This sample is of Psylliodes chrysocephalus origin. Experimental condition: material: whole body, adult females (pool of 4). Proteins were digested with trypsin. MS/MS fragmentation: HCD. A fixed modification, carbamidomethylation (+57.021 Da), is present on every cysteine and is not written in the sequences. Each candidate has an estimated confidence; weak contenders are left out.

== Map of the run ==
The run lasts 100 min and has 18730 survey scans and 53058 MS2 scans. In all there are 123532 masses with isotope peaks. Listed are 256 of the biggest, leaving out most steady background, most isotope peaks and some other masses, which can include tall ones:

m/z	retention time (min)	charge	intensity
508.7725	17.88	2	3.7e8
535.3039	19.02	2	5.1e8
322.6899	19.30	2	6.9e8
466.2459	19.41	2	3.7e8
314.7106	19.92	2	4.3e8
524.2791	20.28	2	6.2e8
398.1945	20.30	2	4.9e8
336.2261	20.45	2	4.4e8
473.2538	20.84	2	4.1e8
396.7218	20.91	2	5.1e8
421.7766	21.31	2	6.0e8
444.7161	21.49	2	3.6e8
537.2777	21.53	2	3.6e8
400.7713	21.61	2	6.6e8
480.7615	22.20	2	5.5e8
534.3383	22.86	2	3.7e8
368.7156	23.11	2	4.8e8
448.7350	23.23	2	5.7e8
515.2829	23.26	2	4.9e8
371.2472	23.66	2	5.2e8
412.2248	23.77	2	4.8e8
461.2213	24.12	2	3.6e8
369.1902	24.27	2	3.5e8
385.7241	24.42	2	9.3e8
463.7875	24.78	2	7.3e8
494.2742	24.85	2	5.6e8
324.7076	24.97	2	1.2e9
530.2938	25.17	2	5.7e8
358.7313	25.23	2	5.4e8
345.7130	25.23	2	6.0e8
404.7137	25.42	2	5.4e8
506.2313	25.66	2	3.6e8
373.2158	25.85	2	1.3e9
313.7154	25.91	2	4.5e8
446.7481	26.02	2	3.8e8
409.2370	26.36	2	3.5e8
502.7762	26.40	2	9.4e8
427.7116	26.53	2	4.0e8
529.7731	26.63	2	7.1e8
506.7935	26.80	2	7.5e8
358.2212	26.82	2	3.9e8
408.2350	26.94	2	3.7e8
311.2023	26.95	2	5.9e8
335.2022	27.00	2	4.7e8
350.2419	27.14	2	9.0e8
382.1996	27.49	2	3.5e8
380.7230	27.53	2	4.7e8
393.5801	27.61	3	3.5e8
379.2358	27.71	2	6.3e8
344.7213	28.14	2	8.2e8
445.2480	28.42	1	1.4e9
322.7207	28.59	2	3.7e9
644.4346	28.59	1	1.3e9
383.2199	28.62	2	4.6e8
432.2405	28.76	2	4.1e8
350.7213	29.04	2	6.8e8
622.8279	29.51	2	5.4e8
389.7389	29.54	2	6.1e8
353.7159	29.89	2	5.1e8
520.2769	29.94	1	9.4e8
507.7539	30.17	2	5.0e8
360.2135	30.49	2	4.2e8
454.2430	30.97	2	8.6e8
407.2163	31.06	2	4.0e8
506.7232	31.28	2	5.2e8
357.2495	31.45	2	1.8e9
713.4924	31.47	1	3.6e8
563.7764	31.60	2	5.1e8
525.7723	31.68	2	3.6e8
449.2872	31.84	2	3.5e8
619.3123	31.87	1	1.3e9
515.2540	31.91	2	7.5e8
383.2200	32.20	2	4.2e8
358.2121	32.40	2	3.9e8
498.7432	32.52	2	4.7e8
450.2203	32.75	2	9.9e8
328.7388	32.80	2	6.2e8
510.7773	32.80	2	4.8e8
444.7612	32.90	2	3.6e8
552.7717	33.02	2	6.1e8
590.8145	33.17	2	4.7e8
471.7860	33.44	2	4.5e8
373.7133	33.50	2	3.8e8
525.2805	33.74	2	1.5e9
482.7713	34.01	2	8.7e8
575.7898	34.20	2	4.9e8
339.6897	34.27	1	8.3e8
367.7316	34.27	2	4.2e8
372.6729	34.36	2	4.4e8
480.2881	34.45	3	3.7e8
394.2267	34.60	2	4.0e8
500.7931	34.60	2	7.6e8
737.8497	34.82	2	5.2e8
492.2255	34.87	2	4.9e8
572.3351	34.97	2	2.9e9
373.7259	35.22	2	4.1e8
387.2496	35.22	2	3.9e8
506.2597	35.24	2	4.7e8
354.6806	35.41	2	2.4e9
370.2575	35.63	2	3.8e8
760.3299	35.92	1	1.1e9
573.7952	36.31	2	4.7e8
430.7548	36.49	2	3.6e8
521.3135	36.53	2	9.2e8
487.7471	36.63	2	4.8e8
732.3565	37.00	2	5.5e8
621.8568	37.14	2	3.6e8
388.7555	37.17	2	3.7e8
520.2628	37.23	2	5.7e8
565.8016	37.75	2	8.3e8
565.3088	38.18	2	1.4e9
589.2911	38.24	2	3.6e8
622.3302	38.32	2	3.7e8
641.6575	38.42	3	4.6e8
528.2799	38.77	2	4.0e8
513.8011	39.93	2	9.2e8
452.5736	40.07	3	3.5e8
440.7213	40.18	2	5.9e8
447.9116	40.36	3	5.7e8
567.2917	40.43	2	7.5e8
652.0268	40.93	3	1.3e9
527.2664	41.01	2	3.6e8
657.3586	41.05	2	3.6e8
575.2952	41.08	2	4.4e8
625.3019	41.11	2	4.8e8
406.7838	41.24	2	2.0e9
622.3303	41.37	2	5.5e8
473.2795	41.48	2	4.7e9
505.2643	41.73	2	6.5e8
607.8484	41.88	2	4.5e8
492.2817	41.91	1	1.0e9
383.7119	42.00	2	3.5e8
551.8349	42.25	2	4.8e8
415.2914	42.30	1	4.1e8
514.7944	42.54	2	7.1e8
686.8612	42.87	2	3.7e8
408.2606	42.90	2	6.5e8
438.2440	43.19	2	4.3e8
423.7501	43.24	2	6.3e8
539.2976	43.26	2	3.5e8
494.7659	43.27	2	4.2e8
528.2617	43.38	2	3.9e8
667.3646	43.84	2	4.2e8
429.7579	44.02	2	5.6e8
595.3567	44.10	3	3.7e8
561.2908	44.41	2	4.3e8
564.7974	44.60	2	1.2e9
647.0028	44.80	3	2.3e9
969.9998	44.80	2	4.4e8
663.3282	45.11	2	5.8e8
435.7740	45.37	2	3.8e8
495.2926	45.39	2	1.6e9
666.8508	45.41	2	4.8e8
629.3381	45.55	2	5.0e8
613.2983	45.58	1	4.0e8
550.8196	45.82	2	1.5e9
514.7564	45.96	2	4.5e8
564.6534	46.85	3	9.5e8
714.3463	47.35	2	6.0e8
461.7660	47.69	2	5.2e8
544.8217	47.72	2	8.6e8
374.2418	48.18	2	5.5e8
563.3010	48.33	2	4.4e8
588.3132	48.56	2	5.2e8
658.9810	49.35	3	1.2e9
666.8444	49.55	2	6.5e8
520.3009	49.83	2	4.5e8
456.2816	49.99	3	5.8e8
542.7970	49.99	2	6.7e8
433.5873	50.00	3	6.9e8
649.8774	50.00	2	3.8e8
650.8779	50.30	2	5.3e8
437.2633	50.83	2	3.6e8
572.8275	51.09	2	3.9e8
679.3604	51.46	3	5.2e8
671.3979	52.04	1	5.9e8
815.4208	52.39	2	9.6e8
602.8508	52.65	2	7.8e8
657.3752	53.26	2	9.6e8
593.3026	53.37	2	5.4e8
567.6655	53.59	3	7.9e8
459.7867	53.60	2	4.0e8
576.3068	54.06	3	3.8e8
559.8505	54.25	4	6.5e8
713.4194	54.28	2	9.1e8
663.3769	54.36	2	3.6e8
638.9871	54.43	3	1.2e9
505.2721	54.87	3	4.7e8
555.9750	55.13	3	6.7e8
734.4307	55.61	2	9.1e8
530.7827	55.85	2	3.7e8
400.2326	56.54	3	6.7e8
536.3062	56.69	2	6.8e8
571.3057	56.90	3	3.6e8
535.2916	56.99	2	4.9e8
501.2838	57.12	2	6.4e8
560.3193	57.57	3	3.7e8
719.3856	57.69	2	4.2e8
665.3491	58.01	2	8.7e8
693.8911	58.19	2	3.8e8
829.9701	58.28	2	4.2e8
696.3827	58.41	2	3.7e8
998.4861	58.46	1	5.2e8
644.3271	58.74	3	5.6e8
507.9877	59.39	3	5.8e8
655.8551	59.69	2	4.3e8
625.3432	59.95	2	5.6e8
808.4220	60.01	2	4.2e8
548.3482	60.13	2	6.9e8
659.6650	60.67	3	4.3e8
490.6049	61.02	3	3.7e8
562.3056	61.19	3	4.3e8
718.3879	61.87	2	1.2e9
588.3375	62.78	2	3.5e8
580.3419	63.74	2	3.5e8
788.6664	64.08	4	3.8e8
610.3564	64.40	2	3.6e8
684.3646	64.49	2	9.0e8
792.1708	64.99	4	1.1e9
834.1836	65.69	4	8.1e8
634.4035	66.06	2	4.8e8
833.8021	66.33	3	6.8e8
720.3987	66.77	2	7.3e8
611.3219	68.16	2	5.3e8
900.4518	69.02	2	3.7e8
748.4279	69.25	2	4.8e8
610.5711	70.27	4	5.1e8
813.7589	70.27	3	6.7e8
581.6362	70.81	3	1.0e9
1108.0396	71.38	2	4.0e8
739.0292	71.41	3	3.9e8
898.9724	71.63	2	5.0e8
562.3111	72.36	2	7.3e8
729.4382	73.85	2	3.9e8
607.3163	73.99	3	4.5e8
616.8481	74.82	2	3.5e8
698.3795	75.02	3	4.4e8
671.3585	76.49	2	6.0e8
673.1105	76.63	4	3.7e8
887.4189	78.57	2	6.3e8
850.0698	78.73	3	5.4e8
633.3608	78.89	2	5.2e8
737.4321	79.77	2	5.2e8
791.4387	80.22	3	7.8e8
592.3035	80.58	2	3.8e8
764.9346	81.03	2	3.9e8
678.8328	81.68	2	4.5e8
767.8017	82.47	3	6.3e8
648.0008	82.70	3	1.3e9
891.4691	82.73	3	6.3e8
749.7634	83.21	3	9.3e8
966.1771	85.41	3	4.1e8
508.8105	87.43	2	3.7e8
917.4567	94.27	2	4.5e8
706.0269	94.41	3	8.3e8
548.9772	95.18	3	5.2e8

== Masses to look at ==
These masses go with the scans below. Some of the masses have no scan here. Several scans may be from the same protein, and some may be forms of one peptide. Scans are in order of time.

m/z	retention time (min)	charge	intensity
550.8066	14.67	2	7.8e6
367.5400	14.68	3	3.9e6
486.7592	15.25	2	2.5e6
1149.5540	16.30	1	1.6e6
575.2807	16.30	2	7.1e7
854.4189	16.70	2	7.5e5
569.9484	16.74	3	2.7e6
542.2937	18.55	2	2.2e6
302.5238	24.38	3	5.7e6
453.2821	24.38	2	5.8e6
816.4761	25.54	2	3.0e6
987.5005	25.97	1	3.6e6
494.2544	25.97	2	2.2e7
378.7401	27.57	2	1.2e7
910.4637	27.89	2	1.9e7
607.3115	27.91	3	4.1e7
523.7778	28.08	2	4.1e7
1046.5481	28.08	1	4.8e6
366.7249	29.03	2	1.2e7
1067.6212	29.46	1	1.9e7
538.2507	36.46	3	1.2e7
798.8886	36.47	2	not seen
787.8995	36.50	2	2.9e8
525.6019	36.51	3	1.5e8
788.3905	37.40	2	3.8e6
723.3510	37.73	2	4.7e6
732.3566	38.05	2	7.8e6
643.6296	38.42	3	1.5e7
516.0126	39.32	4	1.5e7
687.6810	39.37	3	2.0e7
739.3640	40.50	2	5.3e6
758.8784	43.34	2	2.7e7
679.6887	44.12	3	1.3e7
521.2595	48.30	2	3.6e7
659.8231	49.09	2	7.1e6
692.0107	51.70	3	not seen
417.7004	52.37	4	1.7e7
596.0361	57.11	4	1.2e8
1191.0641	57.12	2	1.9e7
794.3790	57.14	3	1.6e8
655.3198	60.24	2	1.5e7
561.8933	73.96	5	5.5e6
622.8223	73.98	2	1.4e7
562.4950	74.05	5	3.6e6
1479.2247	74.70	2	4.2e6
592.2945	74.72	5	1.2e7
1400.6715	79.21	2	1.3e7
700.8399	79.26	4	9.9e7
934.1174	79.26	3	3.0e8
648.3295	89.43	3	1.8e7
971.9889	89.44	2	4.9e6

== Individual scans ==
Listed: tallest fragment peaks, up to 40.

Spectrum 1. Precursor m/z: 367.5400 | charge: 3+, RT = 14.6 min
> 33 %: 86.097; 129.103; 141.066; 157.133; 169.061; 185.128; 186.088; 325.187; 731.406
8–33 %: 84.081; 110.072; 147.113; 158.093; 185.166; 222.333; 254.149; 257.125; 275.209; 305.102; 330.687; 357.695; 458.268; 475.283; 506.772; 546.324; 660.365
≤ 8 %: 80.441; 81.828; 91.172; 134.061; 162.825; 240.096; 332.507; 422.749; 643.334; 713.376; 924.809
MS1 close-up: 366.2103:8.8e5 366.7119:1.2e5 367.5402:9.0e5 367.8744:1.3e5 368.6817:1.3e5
Proposed peptides:
1) ANAIANAAEKK (99%)
From: Myosin heavy chain, muscle (PSYICH_LOCUS1747, A0A9P0CBR1)
Interpreted peaks: y1+ (147.113) | y2+ (275.209) | y4+ (475.283) | y5+ (546.324) | y6+ (660.365) | y6++ (330.687) | y7+ (731.406) | y8++ (422.749) | y9++ (458.268) | b2+ (186.088) | b3+ (257.125) | y1-H2O+ (129.103) | y6-NH3+ (643.334) | y7-NH3++ (357.695) | y10-NH3++ (506.772) | b2-NH3+ (169.061) | b3-NH3+ (240.096) | a2+ (158.093) | internal-AI-CO (157.133) | internal-AI (185.128) | imm(K-NH3) (84.081) | imm(L/I) (86.097)

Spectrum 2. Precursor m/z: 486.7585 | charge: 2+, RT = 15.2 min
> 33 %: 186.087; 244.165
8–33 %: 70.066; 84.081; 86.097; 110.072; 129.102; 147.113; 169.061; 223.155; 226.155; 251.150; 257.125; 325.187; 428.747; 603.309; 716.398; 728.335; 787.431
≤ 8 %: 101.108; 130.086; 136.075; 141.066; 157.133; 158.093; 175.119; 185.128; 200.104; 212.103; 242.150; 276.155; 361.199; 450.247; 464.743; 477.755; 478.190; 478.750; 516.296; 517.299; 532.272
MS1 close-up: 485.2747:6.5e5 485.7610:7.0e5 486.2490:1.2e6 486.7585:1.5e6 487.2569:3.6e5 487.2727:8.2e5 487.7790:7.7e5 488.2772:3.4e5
Against scan 1, the neutral mass is about 128.10 Da lighter. Recurring here: scan 1's b2+, b3+ and y1+. Moved by the same mass: that scan's y6+ to 532.272 (y5+ here), y7+ to 603.309 (y6+ here).
Proposed peptides:
1) ANAIANAAEK (99%)
From: Myosin heavy chain, muscle (PSYICH_LOCUS1747, A0A9P0CBR1)
Interpreted peaks: y1+ (147.113) | y2+ (276.155) | y5+ (532.272) | y6+ (603.309) | y7+ (716.398) | y8+ (787.431) | b2+ (186.087) | b3+ (257.125) | y1-H2O+ (129.102) | y1-NH3+ (130.086) | b2-NH3+ (169.061) | a2+ (158.093) | p-H2O++ (477.755) | imm(K-NH3) (84.081) | imm(L/I) (86.097) | imm(K) (101.108)

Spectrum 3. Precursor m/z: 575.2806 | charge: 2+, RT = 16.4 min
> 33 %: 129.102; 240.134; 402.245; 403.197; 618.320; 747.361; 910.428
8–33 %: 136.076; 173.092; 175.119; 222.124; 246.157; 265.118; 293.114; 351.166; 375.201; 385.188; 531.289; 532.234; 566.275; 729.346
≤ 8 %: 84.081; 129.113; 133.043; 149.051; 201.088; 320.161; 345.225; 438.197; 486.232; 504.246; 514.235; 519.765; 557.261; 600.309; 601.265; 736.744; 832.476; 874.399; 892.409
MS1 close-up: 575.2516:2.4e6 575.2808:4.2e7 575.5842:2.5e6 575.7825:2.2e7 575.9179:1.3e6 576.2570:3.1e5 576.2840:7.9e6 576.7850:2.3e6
Proposed peptides:
1) (pyro)-QKYESEGVAR (99%)
From: Myosin heavy chain, muscle (PSYICH_LOCUS1747, A0A9P0CBR1)
Interpreted peaks: y1+ (175.119) | y2+ (246.157) | y3+ (345.225) | y4+ (402.245) | y5+ (531.289) | y6+ (618.320) | y7+ (747.361) | y8+ (910.428) | y9++ (519.765) | b2+ (240.134) | b3+ (403.197) | y6-H2O+ (600.309) | y7-H2O+ (729.346) | y8-H2O+ (892.409) | b2-H2O+ (222.124) | b3-H2O+ (385.188) | b4-H2O+ (514.235) | b5-H2O+ (601.265) | a3+ (375.201) | p-H2O++ (566.275) | internal-YE-CO (265.118) | internal-YE (293.114) | imm(K-NH3) (84.081) | imm(R) (129.113) | imm(Y) (136.076)

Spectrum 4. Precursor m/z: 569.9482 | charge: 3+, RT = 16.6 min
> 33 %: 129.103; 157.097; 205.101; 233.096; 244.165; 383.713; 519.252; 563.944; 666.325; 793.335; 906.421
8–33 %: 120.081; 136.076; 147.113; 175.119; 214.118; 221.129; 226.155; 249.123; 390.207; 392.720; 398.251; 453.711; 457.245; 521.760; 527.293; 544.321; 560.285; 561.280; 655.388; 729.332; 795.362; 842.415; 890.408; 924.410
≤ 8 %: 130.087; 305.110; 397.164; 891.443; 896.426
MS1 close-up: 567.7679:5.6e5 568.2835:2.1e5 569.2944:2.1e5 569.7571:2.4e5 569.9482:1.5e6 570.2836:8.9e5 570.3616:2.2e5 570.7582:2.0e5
Proposed peptides:
1) RIQEKEEEFENTR (99%)
From: Myosin heavy chain, muscle (PSYICH_LOCUS1747, A0A9P0CBR1)
Interpreted peaks: y1+ (175.119) | y3+ (390.207) | y4+ (519.252) | y5+ (666.325) | y6+ (795.362) | y7+ (924.410) | b3+ (398.251) | b4+ (527.293) | b5+ (655.388) | b6++ (392.720) | b7++ (457.245) | b8++ (521.760) | b6-H2O++ (383.713) | p-H2O+++ (563.944) | imm(F) (120.081)

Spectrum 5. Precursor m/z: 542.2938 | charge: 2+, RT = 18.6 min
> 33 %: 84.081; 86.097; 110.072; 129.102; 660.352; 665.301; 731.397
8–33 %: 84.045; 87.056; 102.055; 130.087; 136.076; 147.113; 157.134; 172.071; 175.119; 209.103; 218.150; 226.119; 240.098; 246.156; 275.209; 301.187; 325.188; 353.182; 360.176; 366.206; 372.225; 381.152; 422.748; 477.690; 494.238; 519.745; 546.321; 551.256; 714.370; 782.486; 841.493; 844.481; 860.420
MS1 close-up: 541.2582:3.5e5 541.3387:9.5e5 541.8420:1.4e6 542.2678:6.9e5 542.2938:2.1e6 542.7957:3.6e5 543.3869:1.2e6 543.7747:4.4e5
Against scan 1, this peptide measures about 17.03 Da lighter. Shared peaks include that scan's y1+, y2+, y5+, y7+ and y8++. Moved by the same mass: that scan's b3+ to 240.098.
Proposed peptides:
1) AN(-nh3)AIANAAEKK (70%)
From: Myosin heavy chain, muscle (PSYICH_LOCUS1747, A0A9P0CBR1), if the peptide is right
Interpreted peaks: y1+ (147.113) | y2+ (275.209) | y5+ (546.321) | y7+ (731.397) | y7++ (366.206) | y8+ (844.481) | y8++ (422.748) | b3+ (240.098) | b4+ (353.182) | y1-H2O+ (129.102) | y1-NH3+ (130.087) | y7-NH3+ (714.370) | a4+ (325.188) | imm(E-H2O) (84.045) | imm(K-NH3) (84.081) | imm(L/I) (86.097) | imm(N) (87.056) | imm(E) (102.055)

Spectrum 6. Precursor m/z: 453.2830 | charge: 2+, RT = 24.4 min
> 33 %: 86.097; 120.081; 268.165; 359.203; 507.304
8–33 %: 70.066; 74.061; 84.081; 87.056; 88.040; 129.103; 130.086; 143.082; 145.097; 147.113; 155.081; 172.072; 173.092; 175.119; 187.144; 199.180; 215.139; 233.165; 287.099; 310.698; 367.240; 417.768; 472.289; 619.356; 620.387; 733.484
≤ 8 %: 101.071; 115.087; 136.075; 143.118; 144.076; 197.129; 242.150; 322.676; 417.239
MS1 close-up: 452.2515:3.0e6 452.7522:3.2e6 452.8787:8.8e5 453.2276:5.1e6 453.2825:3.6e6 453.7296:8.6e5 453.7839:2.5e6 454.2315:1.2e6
Proposed peptides:
1) ATLLGKFR (99%)
From: Myosin heavy chain, muscle (PSYICH_LOCUS1747, A0A9P0CBR1)
Interpreted peaks: y1+ (175.119) | y4+ (507.304) | y5+ (620.387) | y5++ (310.698) | y6++ (367.240) | y7++ (417.768) | b2+ (173.092) | b2-H2O+ (155.081) | b3-H2O+ (268.165) | a2+ (145.097) | internal-TL-CO (187.144) | internal-TL-H2O (197.129) | internal-TL (215.139) | imm(T) (74.061) | imm(K-NH3) (84.081) | imm(L/I) (86.097) | imm(F) (120.081)

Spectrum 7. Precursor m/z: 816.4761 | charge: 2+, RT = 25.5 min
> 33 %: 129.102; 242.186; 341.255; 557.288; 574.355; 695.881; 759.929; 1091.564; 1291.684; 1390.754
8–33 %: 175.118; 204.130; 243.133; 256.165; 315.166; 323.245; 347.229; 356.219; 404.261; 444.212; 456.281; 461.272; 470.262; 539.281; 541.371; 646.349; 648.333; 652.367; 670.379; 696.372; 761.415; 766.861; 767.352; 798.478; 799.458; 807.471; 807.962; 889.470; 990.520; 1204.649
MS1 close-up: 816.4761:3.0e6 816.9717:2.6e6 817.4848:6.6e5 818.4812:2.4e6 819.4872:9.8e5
Proposed peptides:
1) IKVSLTTQLEDTKR (90%)
From: Myosin heavy chain, muscle (PSYICH_LOCUS1747, A0A9P0CBR1)
Interpreted peaks: y1+ (175.118) | y3+ (404.261) | y5+ (648.333) | y6+ (761.415) | y7+ (889.470) | y8+ (990.520) | y9+ (1091.564) | y10+ (1204.649) | y11+ (1291.684) | y11++ (646.349) | y12+ (1390.754) | y12++ (695.881) | y13++ (759.929) | b2+ (242.186) | b3+ (341.255) | b5+ (541.371) | b3-H2O+ (323.245) | p-H2O++ (807.471) | p-NH3++ (807.962) | internal-LE (243.133)

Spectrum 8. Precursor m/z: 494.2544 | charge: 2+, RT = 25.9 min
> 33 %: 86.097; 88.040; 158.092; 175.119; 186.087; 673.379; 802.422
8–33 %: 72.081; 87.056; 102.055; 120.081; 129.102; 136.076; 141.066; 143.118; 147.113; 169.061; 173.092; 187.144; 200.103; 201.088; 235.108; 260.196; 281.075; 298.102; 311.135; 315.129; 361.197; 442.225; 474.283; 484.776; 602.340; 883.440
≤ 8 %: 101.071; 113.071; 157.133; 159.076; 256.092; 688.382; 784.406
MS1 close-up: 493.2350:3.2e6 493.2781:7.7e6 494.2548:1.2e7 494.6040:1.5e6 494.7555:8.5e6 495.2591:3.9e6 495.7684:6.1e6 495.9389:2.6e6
Proposed peptides:
1) NAEAQLWR (99%)
From: Myosin heavy chain, muscle (PSYICH_LOCUS1747, A0A9P0CBR1)
Interpreted peaks: y1+ (175.119) | y2+ (361.197) | y3+ (474.283) | y4+ (602.340) | y5+ (673.379) | y6+ (802.422) | b2+ (186.087) | b3+ (315.129) | y6-H2O+ (784.406) | b2-NH3+ (169.061) | b3-NH3+ (298.102) | a1+ (87.056) | a2+ (158.092) | internal-AE-CO (173.092) | internal-AQ (200.103) | internal-AE (201.088) | imm(L/I) (86.097) | imm(Q) (101.071) | imm(E) (102.055)

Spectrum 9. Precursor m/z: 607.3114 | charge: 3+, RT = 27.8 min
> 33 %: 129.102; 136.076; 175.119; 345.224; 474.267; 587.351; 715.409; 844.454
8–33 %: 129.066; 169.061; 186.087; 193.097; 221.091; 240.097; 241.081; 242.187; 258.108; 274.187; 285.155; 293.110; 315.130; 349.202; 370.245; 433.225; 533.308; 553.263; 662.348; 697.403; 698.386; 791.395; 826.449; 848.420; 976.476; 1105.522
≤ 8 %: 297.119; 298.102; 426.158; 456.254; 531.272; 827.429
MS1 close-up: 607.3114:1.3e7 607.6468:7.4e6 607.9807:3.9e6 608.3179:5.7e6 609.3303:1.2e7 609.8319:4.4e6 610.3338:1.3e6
Proposed peptides:
1) LKGAYEEGQEQLEAVR (98%)
From: Myosin heavy chain, muscle (PSYICH_LOCUS1747, A0A9P0CBR1)
Interpreted peaks: y1+ (175.119) | y2+ (274.187) | y3+ (345.224) | y4+ (474.267) | y5+ (587.351) | y6+ (715.409) | y7+ (844.454) | b2+ (242.187) | b4+ (370.245) | b5+ (533.308) | b6+ (662.348) | b7+ (791.395) | b8+ (848.420) | b9+ (976.476) | b10+ (1105.522) | b10++ (553.263) | y4-H2O+ (456.254) | y6-H2O+ (697.403) | y6-NH3+ (698.386) | y6-H2O++ (349.202) | y7-H2O+ (826.449) | y7-NH3+ (827.429) | internal-GA (129.066) | internal-GQ (186.087) | internal-QE-H2O (240.097) | internal-QE (258.108) | internal-EGQ-H2O (297.119) | internal-EGQ (315.130) | imm(Y) (136.076)

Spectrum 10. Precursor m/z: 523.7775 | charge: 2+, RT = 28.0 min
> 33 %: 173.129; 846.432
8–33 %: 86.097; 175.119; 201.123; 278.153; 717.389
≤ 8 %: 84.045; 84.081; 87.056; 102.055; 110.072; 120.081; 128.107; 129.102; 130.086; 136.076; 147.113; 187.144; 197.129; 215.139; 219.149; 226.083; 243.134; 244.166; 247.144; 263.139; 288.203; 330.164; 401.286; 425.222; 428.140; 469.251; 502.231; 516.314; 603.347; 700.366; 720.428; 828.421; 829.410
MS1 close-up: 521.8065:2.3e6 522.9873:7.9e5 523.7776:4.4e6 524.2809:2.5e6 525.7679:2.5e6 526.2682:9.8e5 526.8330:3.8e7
Proposed peptides:
1) SIENSDLLR (99%)
From: Myosin heavy chain, muscle (PSYICH_LOCUS1747, A0A9P0CBR1)
Interpreted peaks: y1+ (175.119) | y2+ (288.203) | y3+ (401.286) | y4+ (516.314) | y5+ (603.347) | y6+ (717.389) | y7+ (846.432) | b2+ (201.123) | b3+ (330.164) | y6-NH3+ (700.366) | y7-H2O+ (828.421) | y7-NH3+ (829.410) | a2+ (173.129) | internal-IE-CO (215.139) | internal-IE (243.134) | imm(E-H2O) (84.045) | imm(L/I) (86.097) | imm(N) (87.056) | imm(E) (102.055)

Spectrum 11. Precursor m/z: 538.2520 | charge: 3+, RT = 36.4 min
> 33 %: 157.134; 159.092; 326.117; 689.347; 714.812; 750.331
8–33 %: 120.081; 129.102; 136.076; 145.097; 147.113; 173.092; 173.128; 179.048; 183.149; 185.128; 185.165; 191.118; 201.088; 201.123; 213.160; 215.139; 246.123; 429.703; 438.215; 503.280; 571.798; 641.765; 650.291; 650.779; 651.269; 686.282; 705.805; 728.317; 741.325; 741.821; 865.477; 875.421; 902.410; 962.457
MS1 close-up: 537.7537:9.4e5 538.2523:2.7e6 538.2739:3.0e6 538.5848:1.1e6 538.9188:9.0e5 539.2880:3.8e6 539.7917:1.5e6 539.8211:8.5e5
Proposed peptides: unassigned

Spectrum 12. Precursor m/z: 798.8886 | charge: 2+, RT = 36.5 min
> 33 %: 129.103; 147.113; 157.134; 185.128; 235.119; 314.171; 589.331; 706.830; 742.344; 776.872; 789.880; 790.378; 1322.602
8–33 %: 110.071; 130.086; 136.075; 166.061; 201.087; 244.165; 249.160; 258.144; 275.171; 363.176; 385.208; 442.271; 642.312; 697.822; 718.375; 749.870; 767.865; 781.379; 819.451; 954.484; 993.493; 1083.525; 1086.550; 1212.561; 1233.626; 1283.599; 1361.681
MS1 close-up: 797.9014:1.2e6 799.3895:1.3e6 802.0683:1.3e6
Proposed peptides:
1) LAEAEETIESLNQK, carrying a sodium ion in place of a proton (+21.982 Da) at an undetermined site (90%)
From: Myosin heavy chain, muscle (PSYICH_LOCUS1747, A0A9P0CBR1)
Interpreted peaks: y1+ (147.113) | y2+ (275.171) | y5+ (589.331) | y8+ (954.484) | y9+ (1083.525) | y10+ (1212.561) | y11+ (1283.599) | y11++ (642.312) | y12++ (706.830) | y13++ (742.344) | b2+ (185.128) | b3+ (314.171) | b4+ (385.208) | b12+ (1322.602) | y1-H2O+ (129.103) | y1-NH3+ (130.086) | y2-NH3+ (258.144) | y12-H2O++ (697.822) | a2+ (157.134) | p-H2O++ (789.880) | p-NH3++ (790.378) | internal-AE (201.087)

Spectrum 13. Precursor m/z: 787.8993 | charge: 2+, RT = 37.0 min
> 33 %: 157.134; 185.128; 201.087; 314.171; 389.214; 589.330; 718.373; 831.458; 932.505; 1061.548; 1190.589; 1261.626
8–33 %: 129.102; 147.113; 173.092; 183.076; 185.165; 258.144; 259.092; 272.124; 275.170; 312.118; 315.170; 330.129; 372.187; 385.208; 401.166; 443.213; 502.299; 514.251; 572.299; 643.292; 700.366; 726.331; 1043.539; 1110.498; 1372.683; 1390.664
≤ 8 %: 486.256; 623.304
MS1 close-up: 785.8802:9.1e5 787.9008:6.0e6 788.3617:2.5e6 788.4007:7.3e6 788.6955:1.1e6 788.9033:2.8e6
Relative to scan 12, this peptide measures about 21.98 Da lighter. Recurring here: that scan's b2+, b3+, b4+, y1+, y2+ and y5+. Moved by the same mass: that scan's y8+ to 932.505, y9+ to 1061.548, y10+ to 1190.589, y11+ to 1261.626.
Proposed peptides:
1) LAEAEETIESLNQK (99%)
From: Myosin heavy chain, muscle (PSYICH_LOCUS1747, A0A9P0CBR1)
Interpreted peaks: y1+ (147.113) | y2+ (275.170) | y3+ (389.214) | y4+ (502.299) | y5+ (589.330) | y6+ (718.373) | y7+ (831.458) | y8+ (932.505) | y9+ (1061.548) | y10+ (1190.589) | y11+ (1261.626) | y12+ (1390.664) | b2+ (185.128) | b3+ (314.171) | b4+ (385.208) | b5+ (514.251) | b6+ (643.292) | y1-H2O+ (129.102) | y2-NH3+ (258.144) | y3-NH3+ (372.187) | y5-NH3+ (572.299) | y6-H2O+ (700.366) | y9-H2O+ (1043.539) | b7-H2O+ (726.331) | a2+ (157.134) | a5+ (486.256) | internal-AE-CO (173.092) | internal-AE-H2O (183.076) | internal-AE (201.087) | internal-EE (259.092) | internal-AEA (272.124) | internal-EAE-H2O (312.118) | internal-EAE (330.129) | internal-AEAE (401.166)

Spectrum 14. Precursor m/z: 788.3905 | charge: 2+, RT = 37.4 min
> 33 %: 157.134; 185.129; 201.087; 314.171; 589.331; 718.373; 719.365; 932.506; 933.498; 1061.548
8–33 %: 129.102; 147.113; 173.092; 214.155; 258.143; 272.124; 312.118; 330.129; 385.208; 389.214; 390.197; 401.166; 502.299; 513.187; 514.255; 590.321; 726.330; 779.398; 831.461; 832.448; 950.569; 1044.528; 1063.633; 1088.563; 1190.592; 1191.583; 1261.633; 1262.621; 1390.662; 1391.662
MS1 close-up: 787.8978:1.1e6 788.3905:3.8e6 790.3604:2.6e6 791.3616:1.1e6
Proposed peptides:
1) LAEAEETIESLNQ(deam)K (35%)
2) LAEAEETIESLN(deam)QK (15%)
From: Myosin heavy chain, muscle (PSYICH_LOCUS1747, A0A9P0CBR1), if the peptide is right
Interpreted peaks under the best match: y1+ (147.113) | y3+ (390.197) | y5+ (590.321) | y6+ (719.365) | y7+ (832.448) | y8+ (933.498) | y10+ (1191.583) | y11+ (1262.621) | y12+ (1391.662) | b2+ (185.129) | b3+ (314.171) | b4+ (385.208) | b5+ (514.255) | y1-H2O+ (129.102) | y9-H2O+ (1044.528) | b7-H2O+ (726.330) | a2+ (157.134) | p-H2O++ (779.398) | internal-AE-CO (173.092) | internal-AE (201.087) | internal-AEA (272.124) | internal-EAE (330.129)

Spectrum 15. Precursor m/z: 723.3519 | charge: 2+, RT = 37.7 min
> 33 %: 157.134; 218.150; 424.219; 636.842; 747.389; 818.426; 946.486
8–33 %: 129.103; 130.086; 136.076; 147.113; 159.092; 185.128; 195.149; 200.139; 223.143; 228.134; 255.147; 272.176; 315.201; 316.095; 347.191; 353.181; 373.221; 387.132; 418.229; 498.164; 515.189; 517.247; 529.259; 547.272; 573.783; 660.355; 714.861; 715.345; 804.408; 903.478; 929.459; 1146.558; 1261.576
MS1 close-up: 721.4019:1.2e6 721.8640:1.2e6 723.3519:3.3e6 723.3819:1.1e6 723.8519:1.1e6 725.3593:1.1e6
Proposed peptides:
1) ALDS(-h2o)MQASLEAEAK (65%)
2) ALD(-h2o)SMQASLEAEAK (20%)
From: Myosin heavy chain, muscle (PSYICH_LOCUS1747, A0A9P0CBR1)
Interpreted peaks under the best match: y1+ (147.113) | y2+ (218.150) | y3+ (347.191) | y4+ (418.229) | y5+ (547.272) | y6+ (660.355) | y7+ (747.389) | y8+ (818.426) | y9+ (946.486) | y11++ (573.783) | y12+ (1261.576) | b2+ (185.128) | y1-H2O+ (129.103) | y1-NH3+ (130.086) | y2-H2O+ (200.139) | y5-H2O+ (529.259) | y9-NH3+ (929.459) | a2+ (157.134) | internal-DS(-h2o)M (316.095)

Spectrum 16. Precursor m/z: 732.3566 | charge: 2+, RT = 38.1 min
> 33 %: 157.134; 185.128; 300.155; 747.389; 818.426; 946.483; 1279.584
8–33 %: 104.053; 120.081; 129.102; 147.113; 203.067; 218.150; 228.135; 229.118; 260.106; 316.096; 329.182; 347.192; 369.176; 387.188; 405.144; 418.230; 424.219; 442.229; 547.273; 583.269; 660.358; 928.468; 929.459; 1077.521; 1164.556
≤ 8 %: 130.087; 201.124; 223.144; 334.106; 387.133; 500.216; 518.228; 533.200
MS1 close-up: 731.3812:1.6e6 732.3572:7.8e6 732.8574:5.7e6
Proposed peptides:
1) ALDSMQASLEAEAK (99%)
From: Myosin heavy chain, muscle (PSYICH_LOCUS1747, A0A9P0CBR1)
Interpreted peaks: y1+ (147.113) | y2+ (218.150) | y3+ (347.192) | y4+ (418.230) | y5+ (547.273) | y6+ (660.358) | y7+ (747.389) | y8+ (818.426) | y9+ (946.483) | y10+ (1077.521) | y11+ (1164.556) | y12+ (1279.584) | b2+ (185.128) | b3+ (300.155) | b4+ (387.188) | b5+ (518.228) | y1-H2O+ (129.102) | y1-NH3+ (130.087) | y2-NH3+ (201.124) | y3-H2O+ (329.182) | y9-H2O+ (928.468) | y9-NH3+ (929.459) | b4-H2O+ (369.176) | b5-H2O+ (500.216) | a2+ (157.134) | internal-DS (203.067) | internal-LD (229.118) | internal-MQ (260.106) | internal-DSM-H2O (316.096) | internal-DSM (334.106) | imm(M) (104.053)

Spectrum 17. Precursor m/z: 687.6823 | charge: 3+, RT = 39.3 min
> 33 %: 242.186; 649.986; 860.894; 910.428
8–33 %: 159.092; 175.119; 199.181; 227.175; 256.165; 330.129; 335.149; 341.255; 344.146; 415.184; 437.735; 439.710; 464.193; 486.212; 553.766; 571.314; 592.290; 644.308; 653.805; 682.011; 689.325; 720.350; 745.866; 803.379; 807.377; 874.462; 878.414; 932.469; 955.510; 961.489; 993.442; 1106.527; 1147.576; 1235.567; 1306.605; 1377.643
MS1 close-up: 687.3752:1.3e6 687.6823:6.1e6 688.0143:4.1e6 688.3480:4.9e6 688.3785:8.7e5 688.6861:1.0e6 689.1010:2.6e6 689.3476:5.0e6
Proposed peptides:
1) LKVDDLAAELDASQKECR (99%)
From: Myosin heavy chain, muscle (PSYICH_LOCUS1747, A0A9P0CBR1)
Interpreted peaks: y1+ (175.119) | y2+ (335.149) | y3+ (464.193) | y4+ (592.290) | y5+ (720.350) | y6+ (807.377) | y7+ (878.414) | y7++ (439.710) | y8+ (993.442) | y9+ (1106.527) | y9++ (553.766) | y10+ (1235.567) | y11+ (1306.605) | y11++ (653.805) | y12+ (1377.643) | y12++ (689.325) | y13++ (745.866) | y14++ (803.379) | y15++ (860.894) | y16++ (910.428) | y17+++ (649.986) | b2+ (242.186) | b3+ (341.255) | b5+ (571.314) | b9+ (955.510) | p-NH3+++ (682.011) | internal-LAA (256.165) | internal-VDD (330.129) | internal-DDL (344.146) | internal-DDLA (415.184)

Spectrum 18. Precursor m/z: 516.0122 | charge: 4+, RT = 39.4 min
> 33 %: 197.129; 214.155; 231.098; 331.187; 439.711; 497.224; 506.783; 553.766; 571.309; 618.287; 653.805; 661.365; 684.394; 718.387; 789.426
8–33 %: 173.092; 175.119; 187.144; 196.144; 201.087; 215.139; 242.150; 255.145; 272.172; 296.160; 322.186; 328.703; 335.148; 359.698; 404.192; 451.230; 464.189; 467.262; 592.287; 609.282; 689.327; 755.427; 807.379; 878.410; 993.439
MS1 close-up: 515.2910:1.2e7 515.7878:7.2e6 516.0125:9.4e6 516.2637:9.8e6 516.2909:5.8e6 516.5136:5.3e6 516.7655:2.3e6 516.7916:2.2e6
The same neutral mass as scan 17, at another charge and at about the same time. The peaks in common include that scan's y4+, y6+, y7+, y7++, y8+, y9++, y11++ and y12++.
Proposed peptides:
1) LKVDDLAAELDASQKECR (99%)
From: Myosin heavy chain, muscle (PSYICH_LOCUS1747, A0A9P0CBR1)
Interpreted peaks: y1+ (175.119) | y2+ (335.148) | y3+ (464.189) | y4+ (592.287) | y6+ (807.379) | y6++ (404.192) | y7+ (878.410) | y7++ (439.711) | y8+ (993.439) | y8++ (497.224) | y9++ (553.766) | y10++ (618.287) | y11++ (653.805) | y12++ (689.327) | b5+ (571.309) | b6+ (684.394) | b7+ (755.427) | y10-H2O++ (609.282) | internal-AE-CO (173.092) | internal-AE (201.087)

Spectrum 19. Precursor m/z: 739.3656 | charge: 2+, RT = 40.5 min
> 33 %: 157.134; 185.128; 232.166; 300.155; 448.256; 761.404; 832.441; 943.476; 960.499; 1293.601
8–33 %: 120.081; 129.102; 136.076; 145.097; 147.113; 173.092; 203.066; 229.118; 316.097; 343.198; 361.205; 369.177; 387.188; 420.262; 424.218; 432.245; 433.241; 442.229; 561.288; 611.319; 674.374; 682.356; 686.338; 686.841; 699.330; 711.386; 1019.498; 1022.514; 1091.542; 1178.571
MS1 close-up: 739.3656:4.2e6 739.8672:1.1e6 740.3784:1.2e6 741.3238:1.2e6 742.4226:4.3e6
Compared with scan 16, the neutral mass is about 14.02 Da heavier. The peaks in common include that scan's b2+, b3+, b4+ and y1+. Moved by the same mass: that scan's y3+ to 361.205, y4+ to 432.245, y5+ to 561.288, y6+ to 674.374, y7+ to 761.404.
Proposed peptides:
1) ALDSMQASLEAE(me)AK (50%)
From: Myosin heavy chain, muscle (PSYICH_LOCUS1747, A0A9P0CBR1), if the peptide is right
Interpreted peaks: y1+ (147.113) | y3+ (361.205) | y4+ (432.245) | y5+ (561.288) | y6+ (674.374) | y7+ (761.404) | y8+ (832.441) | y9+ (960.499) | y10+ (1091.542) | y11+ (1178.571) | y12+ (1293.601) | b2+ (185.128) | b3+ (300.155) | b4+ (387.188) | y1-H2O+ (129.102) | y3-H2O+ (343.198) | y9-NH3+ (943.476) | b4-H2O+ (369.177) | a2+ (157.134) | internal-DS (203.066) | internal-LD (229.118)

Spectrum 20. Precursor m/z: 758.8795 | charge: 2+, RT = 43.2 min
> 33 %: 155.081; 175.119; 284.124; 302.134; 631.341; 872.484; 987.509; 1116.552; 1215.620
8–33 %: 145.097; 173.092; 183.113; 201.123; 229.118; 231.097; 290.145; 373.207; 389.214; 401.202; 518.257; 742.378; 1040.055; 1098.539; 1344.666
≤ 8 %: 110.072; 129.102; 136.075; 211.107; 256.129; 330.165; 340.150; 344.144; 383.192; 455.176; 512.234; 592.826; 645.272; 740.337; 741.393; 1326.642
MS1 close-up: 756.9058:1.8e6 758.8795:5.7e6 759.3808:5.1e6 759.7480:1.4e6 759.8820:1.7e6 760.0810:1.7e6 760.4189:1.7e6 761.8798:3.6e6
Proposed peptides:
1) ATEVEDLQLEVDR (99%)
From: Myosin heavy chain, muscle (PSYICH_LOCUS1747, A0A9P0CBR1)
Interpreted peaks: y1+ (175.119) | y2+ (290.145) | y3+ (389.214) | y4+ (518.257) | y5+ (631.341) | y7+ (872.484) | y8+ (987.509) | y9+ (1116.552) | y10+ (1215.620) | y11+ (1344.666) | b2+ (173.092) | b3+ (302.134) | b4+ (401.202) | b6+ (645.272) | y6-H2O+ (741.393) | y6-NH3+ (742.378) | y9-H2O+ (1098.539) | y11-H2O+ (1326.642) | b2-H2O+ (155.081) | b3-H2O+ (284.124) | b4-H2O+ (383.192) | b5-H2O+ (512.234) | a2+ (145.097) | a4+ (373.207) | internal-EV-CO (201.123) | internal-EV-H2O (211.107) | internal-EV (229.118) | internal-TE (231.097) | internal-TEV (330.165) | internal-VED (344.144)

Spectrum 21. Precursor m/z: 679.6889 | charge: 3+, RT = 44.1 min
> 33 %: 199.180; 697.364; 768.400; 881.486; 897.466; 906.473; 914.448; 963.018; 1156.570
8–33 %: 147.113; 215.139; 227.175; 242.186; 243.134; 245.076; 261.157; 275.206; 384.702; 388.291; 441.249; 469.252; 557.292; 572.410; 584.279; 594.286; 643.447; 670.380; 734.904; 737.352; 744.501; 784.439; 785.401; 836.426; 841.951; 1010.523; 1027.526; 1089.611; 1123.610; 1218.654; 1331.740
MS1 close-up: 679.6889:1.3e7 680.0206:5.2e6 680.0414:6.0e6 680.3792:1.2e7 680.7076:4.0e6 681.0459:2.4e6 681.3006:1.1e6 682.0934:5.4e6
Proposed peptides:
1) KLEADIN(deam)ELEIALDHANK (98%)
From: Myosin heavy chain, muscle (PSYICH_LOCUS1747, A0A9P0CBR1)
Interpreted peaks: y1+ (147.113) | y2+ (261.157) | y4+ (469.252) | y5+ (584.279) | y6+ (697.364) | y7+ (768.400) | y7++ (384.702) | y8+ (881.486) | y8++ (441.249) | y9+ (1010.523) | y10+ (1123.610) | b2+ (242.186) | b5+ (557.292) | b6+ (670.380) | b7+ (785.401) | b8+ (914.448) | b9+ (1027.526) | b10+ (1156.570) | internal-LE-CO (215.139) | internal-LE (243.134) | internal-N(deam)E (245.076)

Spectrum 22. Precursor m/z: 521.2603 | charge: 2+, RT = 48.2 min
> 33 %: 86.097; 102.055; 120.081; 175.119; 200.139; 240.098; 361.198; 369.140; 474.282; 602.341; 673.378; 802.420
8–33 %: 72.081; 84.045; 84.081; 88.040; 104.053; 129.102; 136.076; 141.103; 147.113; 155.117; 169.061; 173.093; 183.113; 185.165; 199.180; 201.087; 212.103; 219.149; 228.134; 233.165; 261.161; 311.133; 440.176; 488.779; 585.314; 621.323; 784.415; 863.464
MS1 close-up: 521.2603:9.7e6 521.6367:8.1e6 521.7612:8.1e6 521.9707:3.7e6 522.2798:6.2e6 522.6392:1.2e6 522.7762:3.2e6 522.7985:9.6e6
Compared with scan 8, the neutral mass is about 54.01 Da heavier. The peaks in common include scan 8's y1+, y2+, y3+, y4+, y5+ and y6+. Shifted by that mass: that scan's b2+ to 240.098 (b3+ here), b3+ to 369.140 (b4+ here).
Proposed peptides:
1) AN(-nh3)AEAQLWR (75%)
From: Myosin heavy chain, muscle (PSYICH_LOCUS1747, A0A9P0CBR1), if the peptide is right
Interpreted peaks: y1+ (175.119) | y2+ (361.198) | y3+ (474.282) | y4+ (602.341) | y5+ (673.378) | y6+ (802.420) | b2+ (169.061) | b3+ (240.098) | b4+ (369.140) | b5+ (440.176) | y4-NH3+ (585.314) | y6-H2O+ (784.415) | a3+ (212.103) | internal-AE-CO (173.093) | internal-AE (201.087) | imm(E-H2O) (84.045) | imm(L/I) (86.097) | imm(E) (102.055)

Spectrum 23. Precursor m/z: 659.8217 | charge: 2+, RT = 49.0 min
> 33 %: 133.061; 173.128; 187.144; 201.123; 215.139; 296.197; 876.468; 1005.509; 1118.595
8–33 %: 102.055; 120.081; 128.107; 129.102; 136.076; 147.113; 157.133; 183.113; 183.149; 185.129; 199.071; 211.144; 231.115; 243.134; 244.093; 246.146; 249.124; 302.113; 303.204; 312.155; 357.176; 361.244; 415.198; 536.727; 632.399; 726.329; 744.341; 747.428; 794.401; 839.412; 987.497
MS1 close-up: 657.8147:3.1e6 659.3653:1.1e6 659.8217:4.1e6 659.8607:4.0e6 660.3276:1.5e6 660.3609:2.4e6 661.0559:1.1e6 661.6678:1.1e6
Compared with scan 13, the neutral mass is about 256.16 Da lighter. Recurring here: scan 13's b2+. Moved by the same mass: scan 13's y3+ to 133.061 (y1+ here), y4+ to 246.146 (y2+ here).
Proposed peptides:
1) LAEAEETIESLN (85%)
From: Myosin heavy chain, muscle (PSYICH_LOCUS1747, A0A9P0CBR1)
Interpreted peaks: y1+ (133.061) | y2+ (246.146) | b2+ (185.129) | b7+ (744.341) | b7-H2O+ (726.329) | b8-H2O+ (839.412) | a2+ (157.133) | imm(E) (102.055)

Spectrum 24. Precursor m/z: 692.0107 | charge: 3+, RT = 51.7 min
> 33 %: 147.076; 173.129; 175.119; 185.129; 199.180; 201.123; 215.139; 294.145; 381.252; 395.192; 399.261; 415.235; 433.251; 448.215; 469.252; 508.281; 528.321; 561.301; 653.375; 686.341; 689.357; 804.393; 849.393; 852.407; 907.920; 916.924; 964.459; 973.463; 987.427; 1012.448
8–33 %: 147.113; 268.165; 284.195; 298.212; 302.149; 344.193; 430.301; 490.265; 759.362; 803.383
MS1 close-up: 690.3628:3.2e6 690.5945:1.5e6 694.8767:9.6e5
Proposed peptides:
1) KLEADINELEIALDHANK plus a calcium ion in place of two protons (+37.947 Da), site not determined (30%)
From: Myosin heavy chain, muscle (PSYICH_LOCUS1747, A0A9P0CBR1), if the peptide is right
Interpreted peaks: y1+ (147.113) | y4+ (469.252) | y13++ (759.362) | y15++ (852.407) | y16++ (916.924) | y17++ (973.463) | b14++ (803.383) | b17++ (964.459) | y16-H2O++ (907.920) | p-NH3+++ (686.341) | internal-IAL (298.212)

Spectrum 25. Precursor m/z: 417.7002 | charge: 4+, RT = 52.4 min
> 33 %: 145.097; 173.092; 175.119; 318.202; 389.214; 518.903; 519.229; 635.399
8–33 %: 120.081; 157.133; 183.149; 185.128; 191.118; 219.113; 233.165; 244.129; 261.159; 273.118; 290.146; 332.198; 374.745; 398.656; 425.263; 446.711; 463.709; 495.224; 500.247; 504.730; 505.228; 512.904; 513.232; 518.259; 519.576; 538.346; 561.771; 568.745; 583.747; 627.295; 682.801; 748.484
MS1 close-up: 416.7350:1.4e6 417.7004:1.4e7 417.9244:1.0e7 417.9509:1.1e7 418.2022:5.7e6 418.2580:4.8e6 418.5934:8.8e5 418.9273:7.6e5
Against scan 20, this peptide measures about 151.03 Da heavier. Shared peaks include that scan's y1+, y2+, y3+ and y4+.
Proposed peptides:
1) LATEVEDLQLEVDR with a calcium ion in place of two protons (+37.947 Da); the site is not settled (90%)
From: Myosin heavy chain, muscle (PSYICH_LOCUS1747, A0A9P0CBR1)
Interpreted peaks: y1+ (175.119) | y2+ (290.146) | y3+ (389.214) | y4+ (518.259) | y8++ (513.232) | b2+ (185.128) | y2-NH3+ (273.118) | y4-H2O+ (500.247) | y9-H2O++ (568.745) | y11-H2O++ (682.801) | a2+ (157.133)

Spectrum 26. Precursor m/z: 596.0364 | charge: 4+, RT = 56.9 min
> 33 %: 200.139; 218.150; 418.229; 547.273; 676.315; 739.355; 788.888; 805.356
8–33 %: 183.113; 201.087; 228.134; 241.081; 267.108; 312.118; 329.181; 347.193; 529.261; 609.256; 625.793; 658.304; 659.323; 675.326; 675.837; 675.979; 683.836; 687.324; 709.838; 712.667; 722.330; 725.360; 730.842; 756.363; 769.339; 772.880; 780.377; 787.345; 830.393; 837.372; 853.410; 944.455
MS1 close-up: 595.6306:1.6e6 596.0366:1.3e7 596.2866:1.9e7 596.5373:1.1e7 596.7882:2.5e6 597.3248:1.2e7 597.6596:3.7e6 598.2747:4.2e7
Proposed peptides:
1) NLEHDLDNIREQVEEEAEAK (99%)
From: Myosin heavy chain, muscle (PSYICH_LOCUS1747, A0A9P0CBR1)
Interpreted peaks: y2+ (218.150) | y3+ (347.193) | y4+ (418.229) | y5+ (547.273) | y6+ (676.315) | y7+ (805.356) | y11++ (659.323) | y13++ (772.880) | y14++ (830.393) | y16++ (944.455) | y19+++ (756.363) | b2+ (228.134) | b7+ (837.372) | b11++ (675.326) | b12++ (739.355) | b13++ (788.888) | b14++ (853.410) | y5-H2O+ (529.261) | y6-H2O+ (658.304) | y7-H2O+ (787.345) | b12-NH3++ (730.842) | b13-NH3++ (780.377) | a2+ (200.139) | a3+ (329.181) | internal-EA (201.087) | internal-EH (267.108)

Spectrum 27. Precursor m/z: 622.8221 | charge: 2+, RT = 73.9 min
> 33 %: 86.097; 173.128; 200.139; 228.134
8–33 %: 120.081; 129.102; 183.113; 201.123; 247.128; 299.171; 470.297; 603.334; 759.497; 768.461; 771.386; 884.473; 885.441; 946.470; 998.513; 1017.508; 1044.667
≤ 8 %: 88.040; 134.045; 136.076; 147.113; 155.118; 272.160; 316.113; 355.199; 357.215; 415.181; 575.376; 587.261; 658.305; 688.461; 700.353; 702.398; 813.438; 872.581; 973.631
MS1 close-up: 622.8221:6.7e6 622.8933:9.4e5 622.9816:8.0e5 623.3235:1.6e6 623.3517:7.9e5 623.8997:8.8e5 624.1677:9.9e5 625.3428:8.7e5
Proposed peptides:
1) NLADEVKDLLD (99%)
From: Myosin heavy chain, muscle (PSYICH_LOCUS1747, A0A9P0CBR1)
Interpreted peaks: y1+ (134.045) | y2+ (247.128) | y5+ (603.334) | y6+ (702.398) | y8+ (946.470) | y9+ (1017.508) | b2+ (228.134) | b3+ (299.171) | b9+ (998.513) | y7-H2O+ (813.438) | a2+ (200.139) | internal-ADE (316.113) | internal-EVK (357.215) | internal-ADEV (415.181) | internal-KDLL (470.297) | imm(L/I) (86.097) | imm(D) (88.040)

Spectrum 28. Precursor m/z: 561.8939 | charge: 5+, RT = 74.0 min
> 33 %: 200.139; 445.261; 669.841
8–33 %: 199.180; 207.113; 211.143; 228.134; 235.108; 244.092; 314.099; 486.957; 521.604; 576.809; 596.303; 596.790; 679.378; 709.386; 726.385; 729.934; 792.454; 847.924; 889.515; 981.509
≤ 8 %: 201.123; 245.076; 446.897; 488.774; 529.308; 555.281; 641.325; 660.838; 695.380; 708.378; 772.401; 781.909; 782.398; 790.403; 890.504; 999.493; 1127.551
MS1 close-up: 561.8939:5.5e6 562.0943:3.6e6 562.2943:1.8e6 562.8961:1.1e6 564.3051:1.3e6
Proposed peptides:
1) NLADEVKDLLDQIGEGGRNIHEIEK (90%)
From: Myosin heavy chain, muscle (PSYICH_LOCUS1747, A0A9P0CBR1)
Interpreted peaks: y10++ (576.809) | y11++ (641.325) | y12++ (669.841) | y12+++ (446.897) | y13++ (726.385) | y14++ (790.403) | y15++ (847.924) | b2+ (228.134) | y12-H2O++ (660.838) | y14-NH3++ (781.909) | a2+ (200.139) | internal-GEG (244.092)

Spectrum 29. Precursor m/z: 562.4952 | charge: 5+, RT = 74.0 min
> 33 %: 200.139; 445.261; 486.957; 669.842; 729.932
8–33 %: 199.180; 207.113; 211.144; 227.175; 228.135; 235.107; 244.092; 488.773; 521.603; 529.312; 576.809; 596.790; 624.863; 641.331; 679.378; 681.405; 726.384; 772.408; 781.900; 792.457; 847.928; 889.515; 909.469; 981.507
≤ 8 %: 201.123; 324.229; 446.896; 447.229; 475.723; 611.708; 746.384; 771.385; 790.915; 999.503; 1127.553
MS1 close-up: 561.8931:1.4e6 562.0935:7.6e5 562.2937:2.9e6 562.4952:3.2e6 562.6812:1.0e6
Proposed peptides:
1) NLADEVKDLLDQIGEGGRNIHEIEK with an M+3 precursor (90%)
From: Myosin heavy chain, muscle (PSYICH_LOCUS1747, A0A9P0CBR1)
Interpreted peaks: y10++ (576.809) | y11++ (641.331) | y12++ (669.842) | y12+++ (446.896) | y13++ (726.384) | y15++ (847.928) | b2+ (228.135) | y14-NH3++ (781.900) | a2+ (200.139) | internal-GEG (244.092) | y12+++ iso1 (447.229)

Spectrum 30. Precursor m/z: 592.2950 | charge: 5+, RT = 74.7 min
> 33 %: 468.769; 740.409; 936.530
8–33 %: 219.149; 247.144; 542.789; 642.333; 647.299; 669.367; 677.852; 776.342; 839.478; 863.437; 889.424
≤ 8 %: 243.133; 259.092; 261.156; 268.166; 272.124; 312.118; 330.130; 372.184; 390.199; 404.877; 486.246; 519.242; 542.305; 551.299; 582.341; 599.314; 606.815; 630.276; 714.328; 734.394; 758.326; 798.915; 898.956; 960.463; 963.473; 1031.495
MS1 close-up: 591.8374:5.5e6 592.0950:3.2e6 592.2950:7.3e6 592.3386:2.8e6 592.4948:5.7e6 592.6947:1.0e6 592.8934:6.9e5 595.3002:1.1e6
Proposed peptides:
1) RLEAEKDELQAALEEAEAALEQEENK with an M+1 precursor (99%)
From: Myosin heavy chain, muscle (PSYICH_LOCUS1747, A0A9P0CBR1)
Interpreted peaks: y2+ (261.156) | y3+ (390.199) | y4+ (519.242) | y5+ (647.299) | y6+ (776.342) | y7+ (889.424) | y8+ (960.463) | y9+ (1031.495) | b5+ (599.314) | b8++ (486.246) | b9++ (542.789) | b10++ (606.815) | b10+++ (404.877) | b11++ (642.333) | b12++ (677.852) | b13++ (734.394) | b14++ (798.915) | b15++ (863.437) | b16++ (898.956) | b17++ (963.473) | y3-H2O+ (372.184) | y5-NH3+ (630.276) | y6-H2O+ (758.326) | internal-AEA (272.124) | internal-EAE-H2O (312.118) | internal-EAE (330.130)

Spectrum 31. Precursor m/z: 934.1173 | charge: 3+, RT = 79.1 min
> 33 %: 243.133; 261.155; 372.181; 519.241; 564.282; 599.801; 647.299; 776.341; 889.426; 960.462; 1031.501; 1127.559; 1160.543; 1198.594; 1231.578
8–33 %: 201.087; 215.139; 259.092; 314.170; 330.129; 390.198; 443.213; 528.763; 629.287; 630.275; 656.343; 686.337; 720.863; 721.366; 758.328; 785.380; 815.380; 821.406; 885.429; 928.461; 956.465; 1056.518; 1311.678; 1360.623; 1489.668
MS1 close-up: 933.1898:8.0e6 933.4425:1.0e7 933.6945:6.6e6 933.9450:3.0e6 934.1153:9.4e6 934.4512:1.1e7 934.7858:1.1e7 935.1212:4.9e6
Proposed peptides:
1) LEAEKDELQAALEEAEAALEQEENK (99%)
From: Myosin heavy chain, muscle (PSYICH_LOCUS1747, A0A9P0CBR1)
Interpreted peaks: y2+ (261.155) | y3+ (390.198) | y4+ (519.241) | y5+ (647.299) | y6+ (776.341) | y7+ (889.426) | y8+ (960.462) | y9+ (1031.501) | y10+ (1160.543) | y11+ (1231.578) | y12+ (1360.623) | y13+ (1489.668) | b2+ (243.133) | b3+ (314.170) | b4+ (443.213) | b6+ (686.337) | b7+ (815.380) | b8+ (928.461) | b9+ (1056.518) | b9++ (528.763) | b10+ (1127.559) | b10++ (564.282) | b11+ (1198.594) | b11++ (599.801) | b12+ (1311.678) | b12++ (656.343) | b13++ (720.863) | b14++ (785.380) | b16++ (885.429) | b18++ (956.465) | y5-H2O+ (629.287) | y5-NH3+ (630.275) | y6-H2O+ (758.328) | a2+ (215.139) | internal-EA (201.087) | internal-EE (259.092) | internal-EAE (330.129) | b13++ iso1 (721.366)

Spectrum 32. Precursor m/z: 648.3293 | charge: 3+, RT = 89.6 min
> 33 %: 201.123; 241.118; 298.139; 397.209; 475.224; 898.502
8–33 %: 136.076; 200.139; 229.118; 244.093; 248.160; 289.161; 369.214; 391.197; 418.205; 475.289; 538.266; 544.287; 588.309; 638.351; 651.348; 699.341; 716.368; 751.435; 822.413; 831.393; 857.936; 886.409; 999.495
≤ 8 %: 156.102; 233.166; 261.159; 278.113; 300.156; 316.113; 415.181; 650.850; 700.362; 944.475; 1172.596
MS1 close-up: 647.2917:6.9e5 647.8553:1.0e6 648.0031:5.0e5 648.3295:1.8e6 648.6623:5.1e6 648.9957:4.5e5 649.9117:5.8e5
Proposed peptides:
1) N(deam)LADEVKDLLDQIGEGGR (98%)
From: Myosin heavy chain, muscle (PSYICH_LOCUS1747, A0A9P0CBR1)
Interpreted peaks: y3+ (289.161) | y4+ (418.205) | y5+ (475.224) | y6+ (588.309) | y7+ (716.368) | y8+ (831.393) | y9+ (944.475) | y11+ (1172.596) | y12++ (650.850) | y15++ (822.413) | y16++ (857.936) | b2+ (229.118) | b3+ (300.156) | b4+ (415.181) | b8+ (886.409) | b9+ (999.495) | y7-NH3+ (699.341) | a2+ (201.123) | internal-DQ (244.093) | internal-ADE (316.113) | y12++ iso1 (651.348)

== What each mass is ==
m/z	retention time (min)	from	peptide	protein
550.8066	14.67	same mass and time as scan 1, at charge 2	ANAIANAAEKK	Myosin heavy chain, muscle (A0A9P0CBR1)
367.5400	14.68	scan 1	ANAIANAAEKK	Myosin heavy chain, muscle (A0A9P0CBR1)
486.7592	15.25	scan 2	ANAIANAAEK	Myosin heavy chain, muscle (A0A9P0CBR1)
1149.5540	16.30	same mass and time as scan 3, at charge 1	(pyro)-QKYESEGVAR	Myosin heavy chain, muscle (A0A9P0CBR1)
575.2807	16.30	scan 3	(pyro)-QKYESEGVAR	Myosin heavy chain, muscle (A0A9P0CBR1)
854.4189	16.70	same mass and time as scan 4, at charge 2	RIQEKEEEFENTR	Myosin heavy chain, muscle (A0A9P0CBR1)
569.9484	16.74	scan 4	RIQEKEEEFENTR	Myosin heavy chain, muscle (A0A9P0CBR1)
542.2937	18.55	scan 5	AN(-nh3)AIANAAEKK (uncertain)	Myosin heavy chain, muscle (A0A9P0CBR1), if the peptide is right
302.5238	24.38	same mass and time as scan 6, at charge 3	ATLLGKFR	Myosin heavy chain, muscle (A0A9P0CBR1)
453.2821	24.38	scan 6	ATLLGKFR	Myosin heavy chain, muscle (A0A9P0CBR1)
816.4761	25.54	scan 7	IKVSLTTQLEDTKR	Myosin heavy chain, muscle (A0A9P0CBR1)
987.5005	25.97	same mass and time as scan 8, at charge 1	NAEAQLWR	Myosin heavy chain, muscle (A0A9P0CBR1)
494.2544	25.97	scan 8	NAEAQLWR	Myosin heavy chain, muscle (A0A9P0CBR1)
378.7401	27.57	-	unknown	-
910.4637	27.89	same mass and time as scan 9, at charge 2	LKGAYEEGQEQLEAVR	Myosin heavy chain, muscle (A0A9P0CBR1)
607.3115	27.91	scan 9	LKGAYEEGQEQLEAVR	Myosin heavy chain, muscle (A0A9P0CBR1)
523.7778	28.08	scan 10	SIENSDLLR	Myosin heavy chain, muscle (A0A9P0CBR1)
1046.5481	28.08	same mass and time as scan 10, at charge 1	SIENSDLLR	Myosin heavy chain, muscle (A0A9P0CBR1)
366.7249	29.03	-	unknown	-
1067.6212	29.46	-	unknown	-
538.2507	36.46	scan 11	unknown	-
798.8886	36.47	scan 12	LAEAEETIESLNQK plus a sodium ion in place of a proton (+21.982 Da), site not determined	Myosin heavy chain, muscle (A0A9P0CBR1)
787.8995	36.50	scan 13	LAEAEETIESLNQK	Myosin heavy chain, muscle (A0A9P0CBR1)
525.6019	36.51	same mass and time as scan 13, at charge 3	LAEAEETIESLNQK	Myosin heavy chain, muscle (A0A9P0CBR1)
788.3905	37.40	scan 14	LAEAEETIESLNQ(deam)K (only a guess)	Myosin heavy chain, muscle (A0A9P0CBR1), if the peptide is right
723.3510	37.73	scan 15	ALDS(-h2o)MQASLEAEAK (site uncertain)	Myosin heavy chain, muscle (A0A9P0CBR1)
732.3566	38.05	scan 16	ALDSMQASLEAEAK	Myosin heavy chain, muscle (A0A9P0CBR1)
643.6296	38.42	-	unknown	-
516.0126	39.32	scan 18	LKVDDLAAELDASQKECR	Myosin heavy chain, muscle (A0A9P0CBR1)
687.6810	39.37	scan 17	LKVDDLAAELDASQKECR	Myosin heavy chain, muscle (A0A9P0CBR1)
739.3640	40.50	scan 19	ALDSMQASLEAE(me)AK (uncertain)	Myosin heavy chain, muscle (A0A9P0CBR1), if the peptide is right
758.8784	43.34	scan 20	ATEVEDLQLEVDR	Myosin heavy chain, muscle (A0A9P0CBR1)
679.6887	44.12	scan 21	KLEADIN(deam)ELEIALDHANK	Myosin heavy chain, muscle (A0A9P0CBR1)
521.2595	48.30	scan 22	AN(-nh3)AEAQLWR (uncertain)	Myosin heavy chain, muscle (A0A9P0CBR1), if the peptide is right
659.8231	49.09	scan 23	LAEAEETIESLN	Myosin heavy chain, muscle (A0A9P0CBR1)
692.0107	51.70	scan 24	KLEADINELEIALDHANK and a calcium ion in place of two protons (+37.947 Da), position not fixed by the fragments (only a guess)	Myosin heavy chain, muscle (A0A9P0CBR1), if the peptide is right
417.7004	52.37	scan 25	LATEVEDLQLEVDR and a calcium ion in place of two protons (+37.947 Da), position not fixed by the fragments	Myosin heavy chain, muscle (A0A9P0CBR1)
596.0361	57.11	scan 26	NLEHDLDNIREQVEEEAEAK	Myosin heavy chain, muscle (A0A9P0CBR1)
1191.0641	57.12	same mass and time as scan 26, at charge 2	NLEHDLDNIREQVEEEAEAK	Myosin heavy chain, muscle (A0A9P0CBR1)
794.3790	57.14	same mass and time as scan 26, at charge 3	NLEHDLDNIREQVEEEAEAK	Myosin heavy chain, muscle (A0A9P0CBR1)
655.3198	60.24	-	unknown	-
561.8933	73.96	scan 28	NLADEVKDLLDQIGEGGRNIHEIEK	Myosin heavy chain, muscle (A0A9P0CBR1)
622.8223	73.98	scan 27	NLADEVKDLLD	Myosin heavy chain, muscle (A0A9P0CBR1)
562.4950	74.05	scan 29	NLADEVKDLLDQIGEGGRNIHEIEK with an M+3 precursor	Myosin heavy chain, muscle (A0A9P0CBR1)
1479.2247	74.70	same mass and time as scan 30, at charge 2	RLEAEKDELQAALEEAEAALEQEENK with an M+1 precursor	Myosin heavy chain, muscle (A0A9P0CBR1)
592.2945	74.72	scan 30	RLEAEKDELQAALEEAEAALEQEENK with an M+1 precursor	Myosin heavy chain, muscle (A0A9P0CBR1)
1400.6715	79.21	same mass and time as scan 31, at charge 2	LEAEKDELQAALEEAEAALEQEENK	Myosin heavy chain, muscle (A0A9P0CBR1)
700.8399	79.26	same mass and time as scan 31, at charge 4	LEAEKDELQAALEEAEAALEQEENK	Myosin heavy chain, muscle (A0A9P0CBR1)
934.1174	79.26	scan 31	LEAEKDELQAALEEAEAALEQEENK	Myosin heavy chain, muscle (A0A9P0CBR1)
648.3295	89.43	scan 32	N(deam)LADEVKDLLDQIGEGGR	Myosin heavy chain, muscle (A0A9P0CBR1)
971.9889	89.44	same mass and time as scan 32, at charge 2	N(deam)LADEVKDLLDQIGEGGR	Myosin heavy chain, muscle (A0A9P0CBR1)

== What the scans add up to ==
- Scans 1, 2, 3, 4, 6, 7, 8, 9, 10, 12, 13, 15, 16, 17, 18, 20, 21, 23, 25, 26, 27, 28, 29, 30, 31 and 32: 22 peptides of Myosin heavy chain, muscle (PSYICH_LOCUS1747, A0A9P0CBR1). These scans cover residues 1278-1286, 1301-1314, 1324-1351, 1362-1379, 1394-1407, 1418-1442, 1455-1472, 1481-1496, 1501-1525, 1529-1554, 1572-1584, 1590-1603 and 1614-1631 of its 1962 residues. Scans 5, 14, 19, 22 and 24 may belong here too.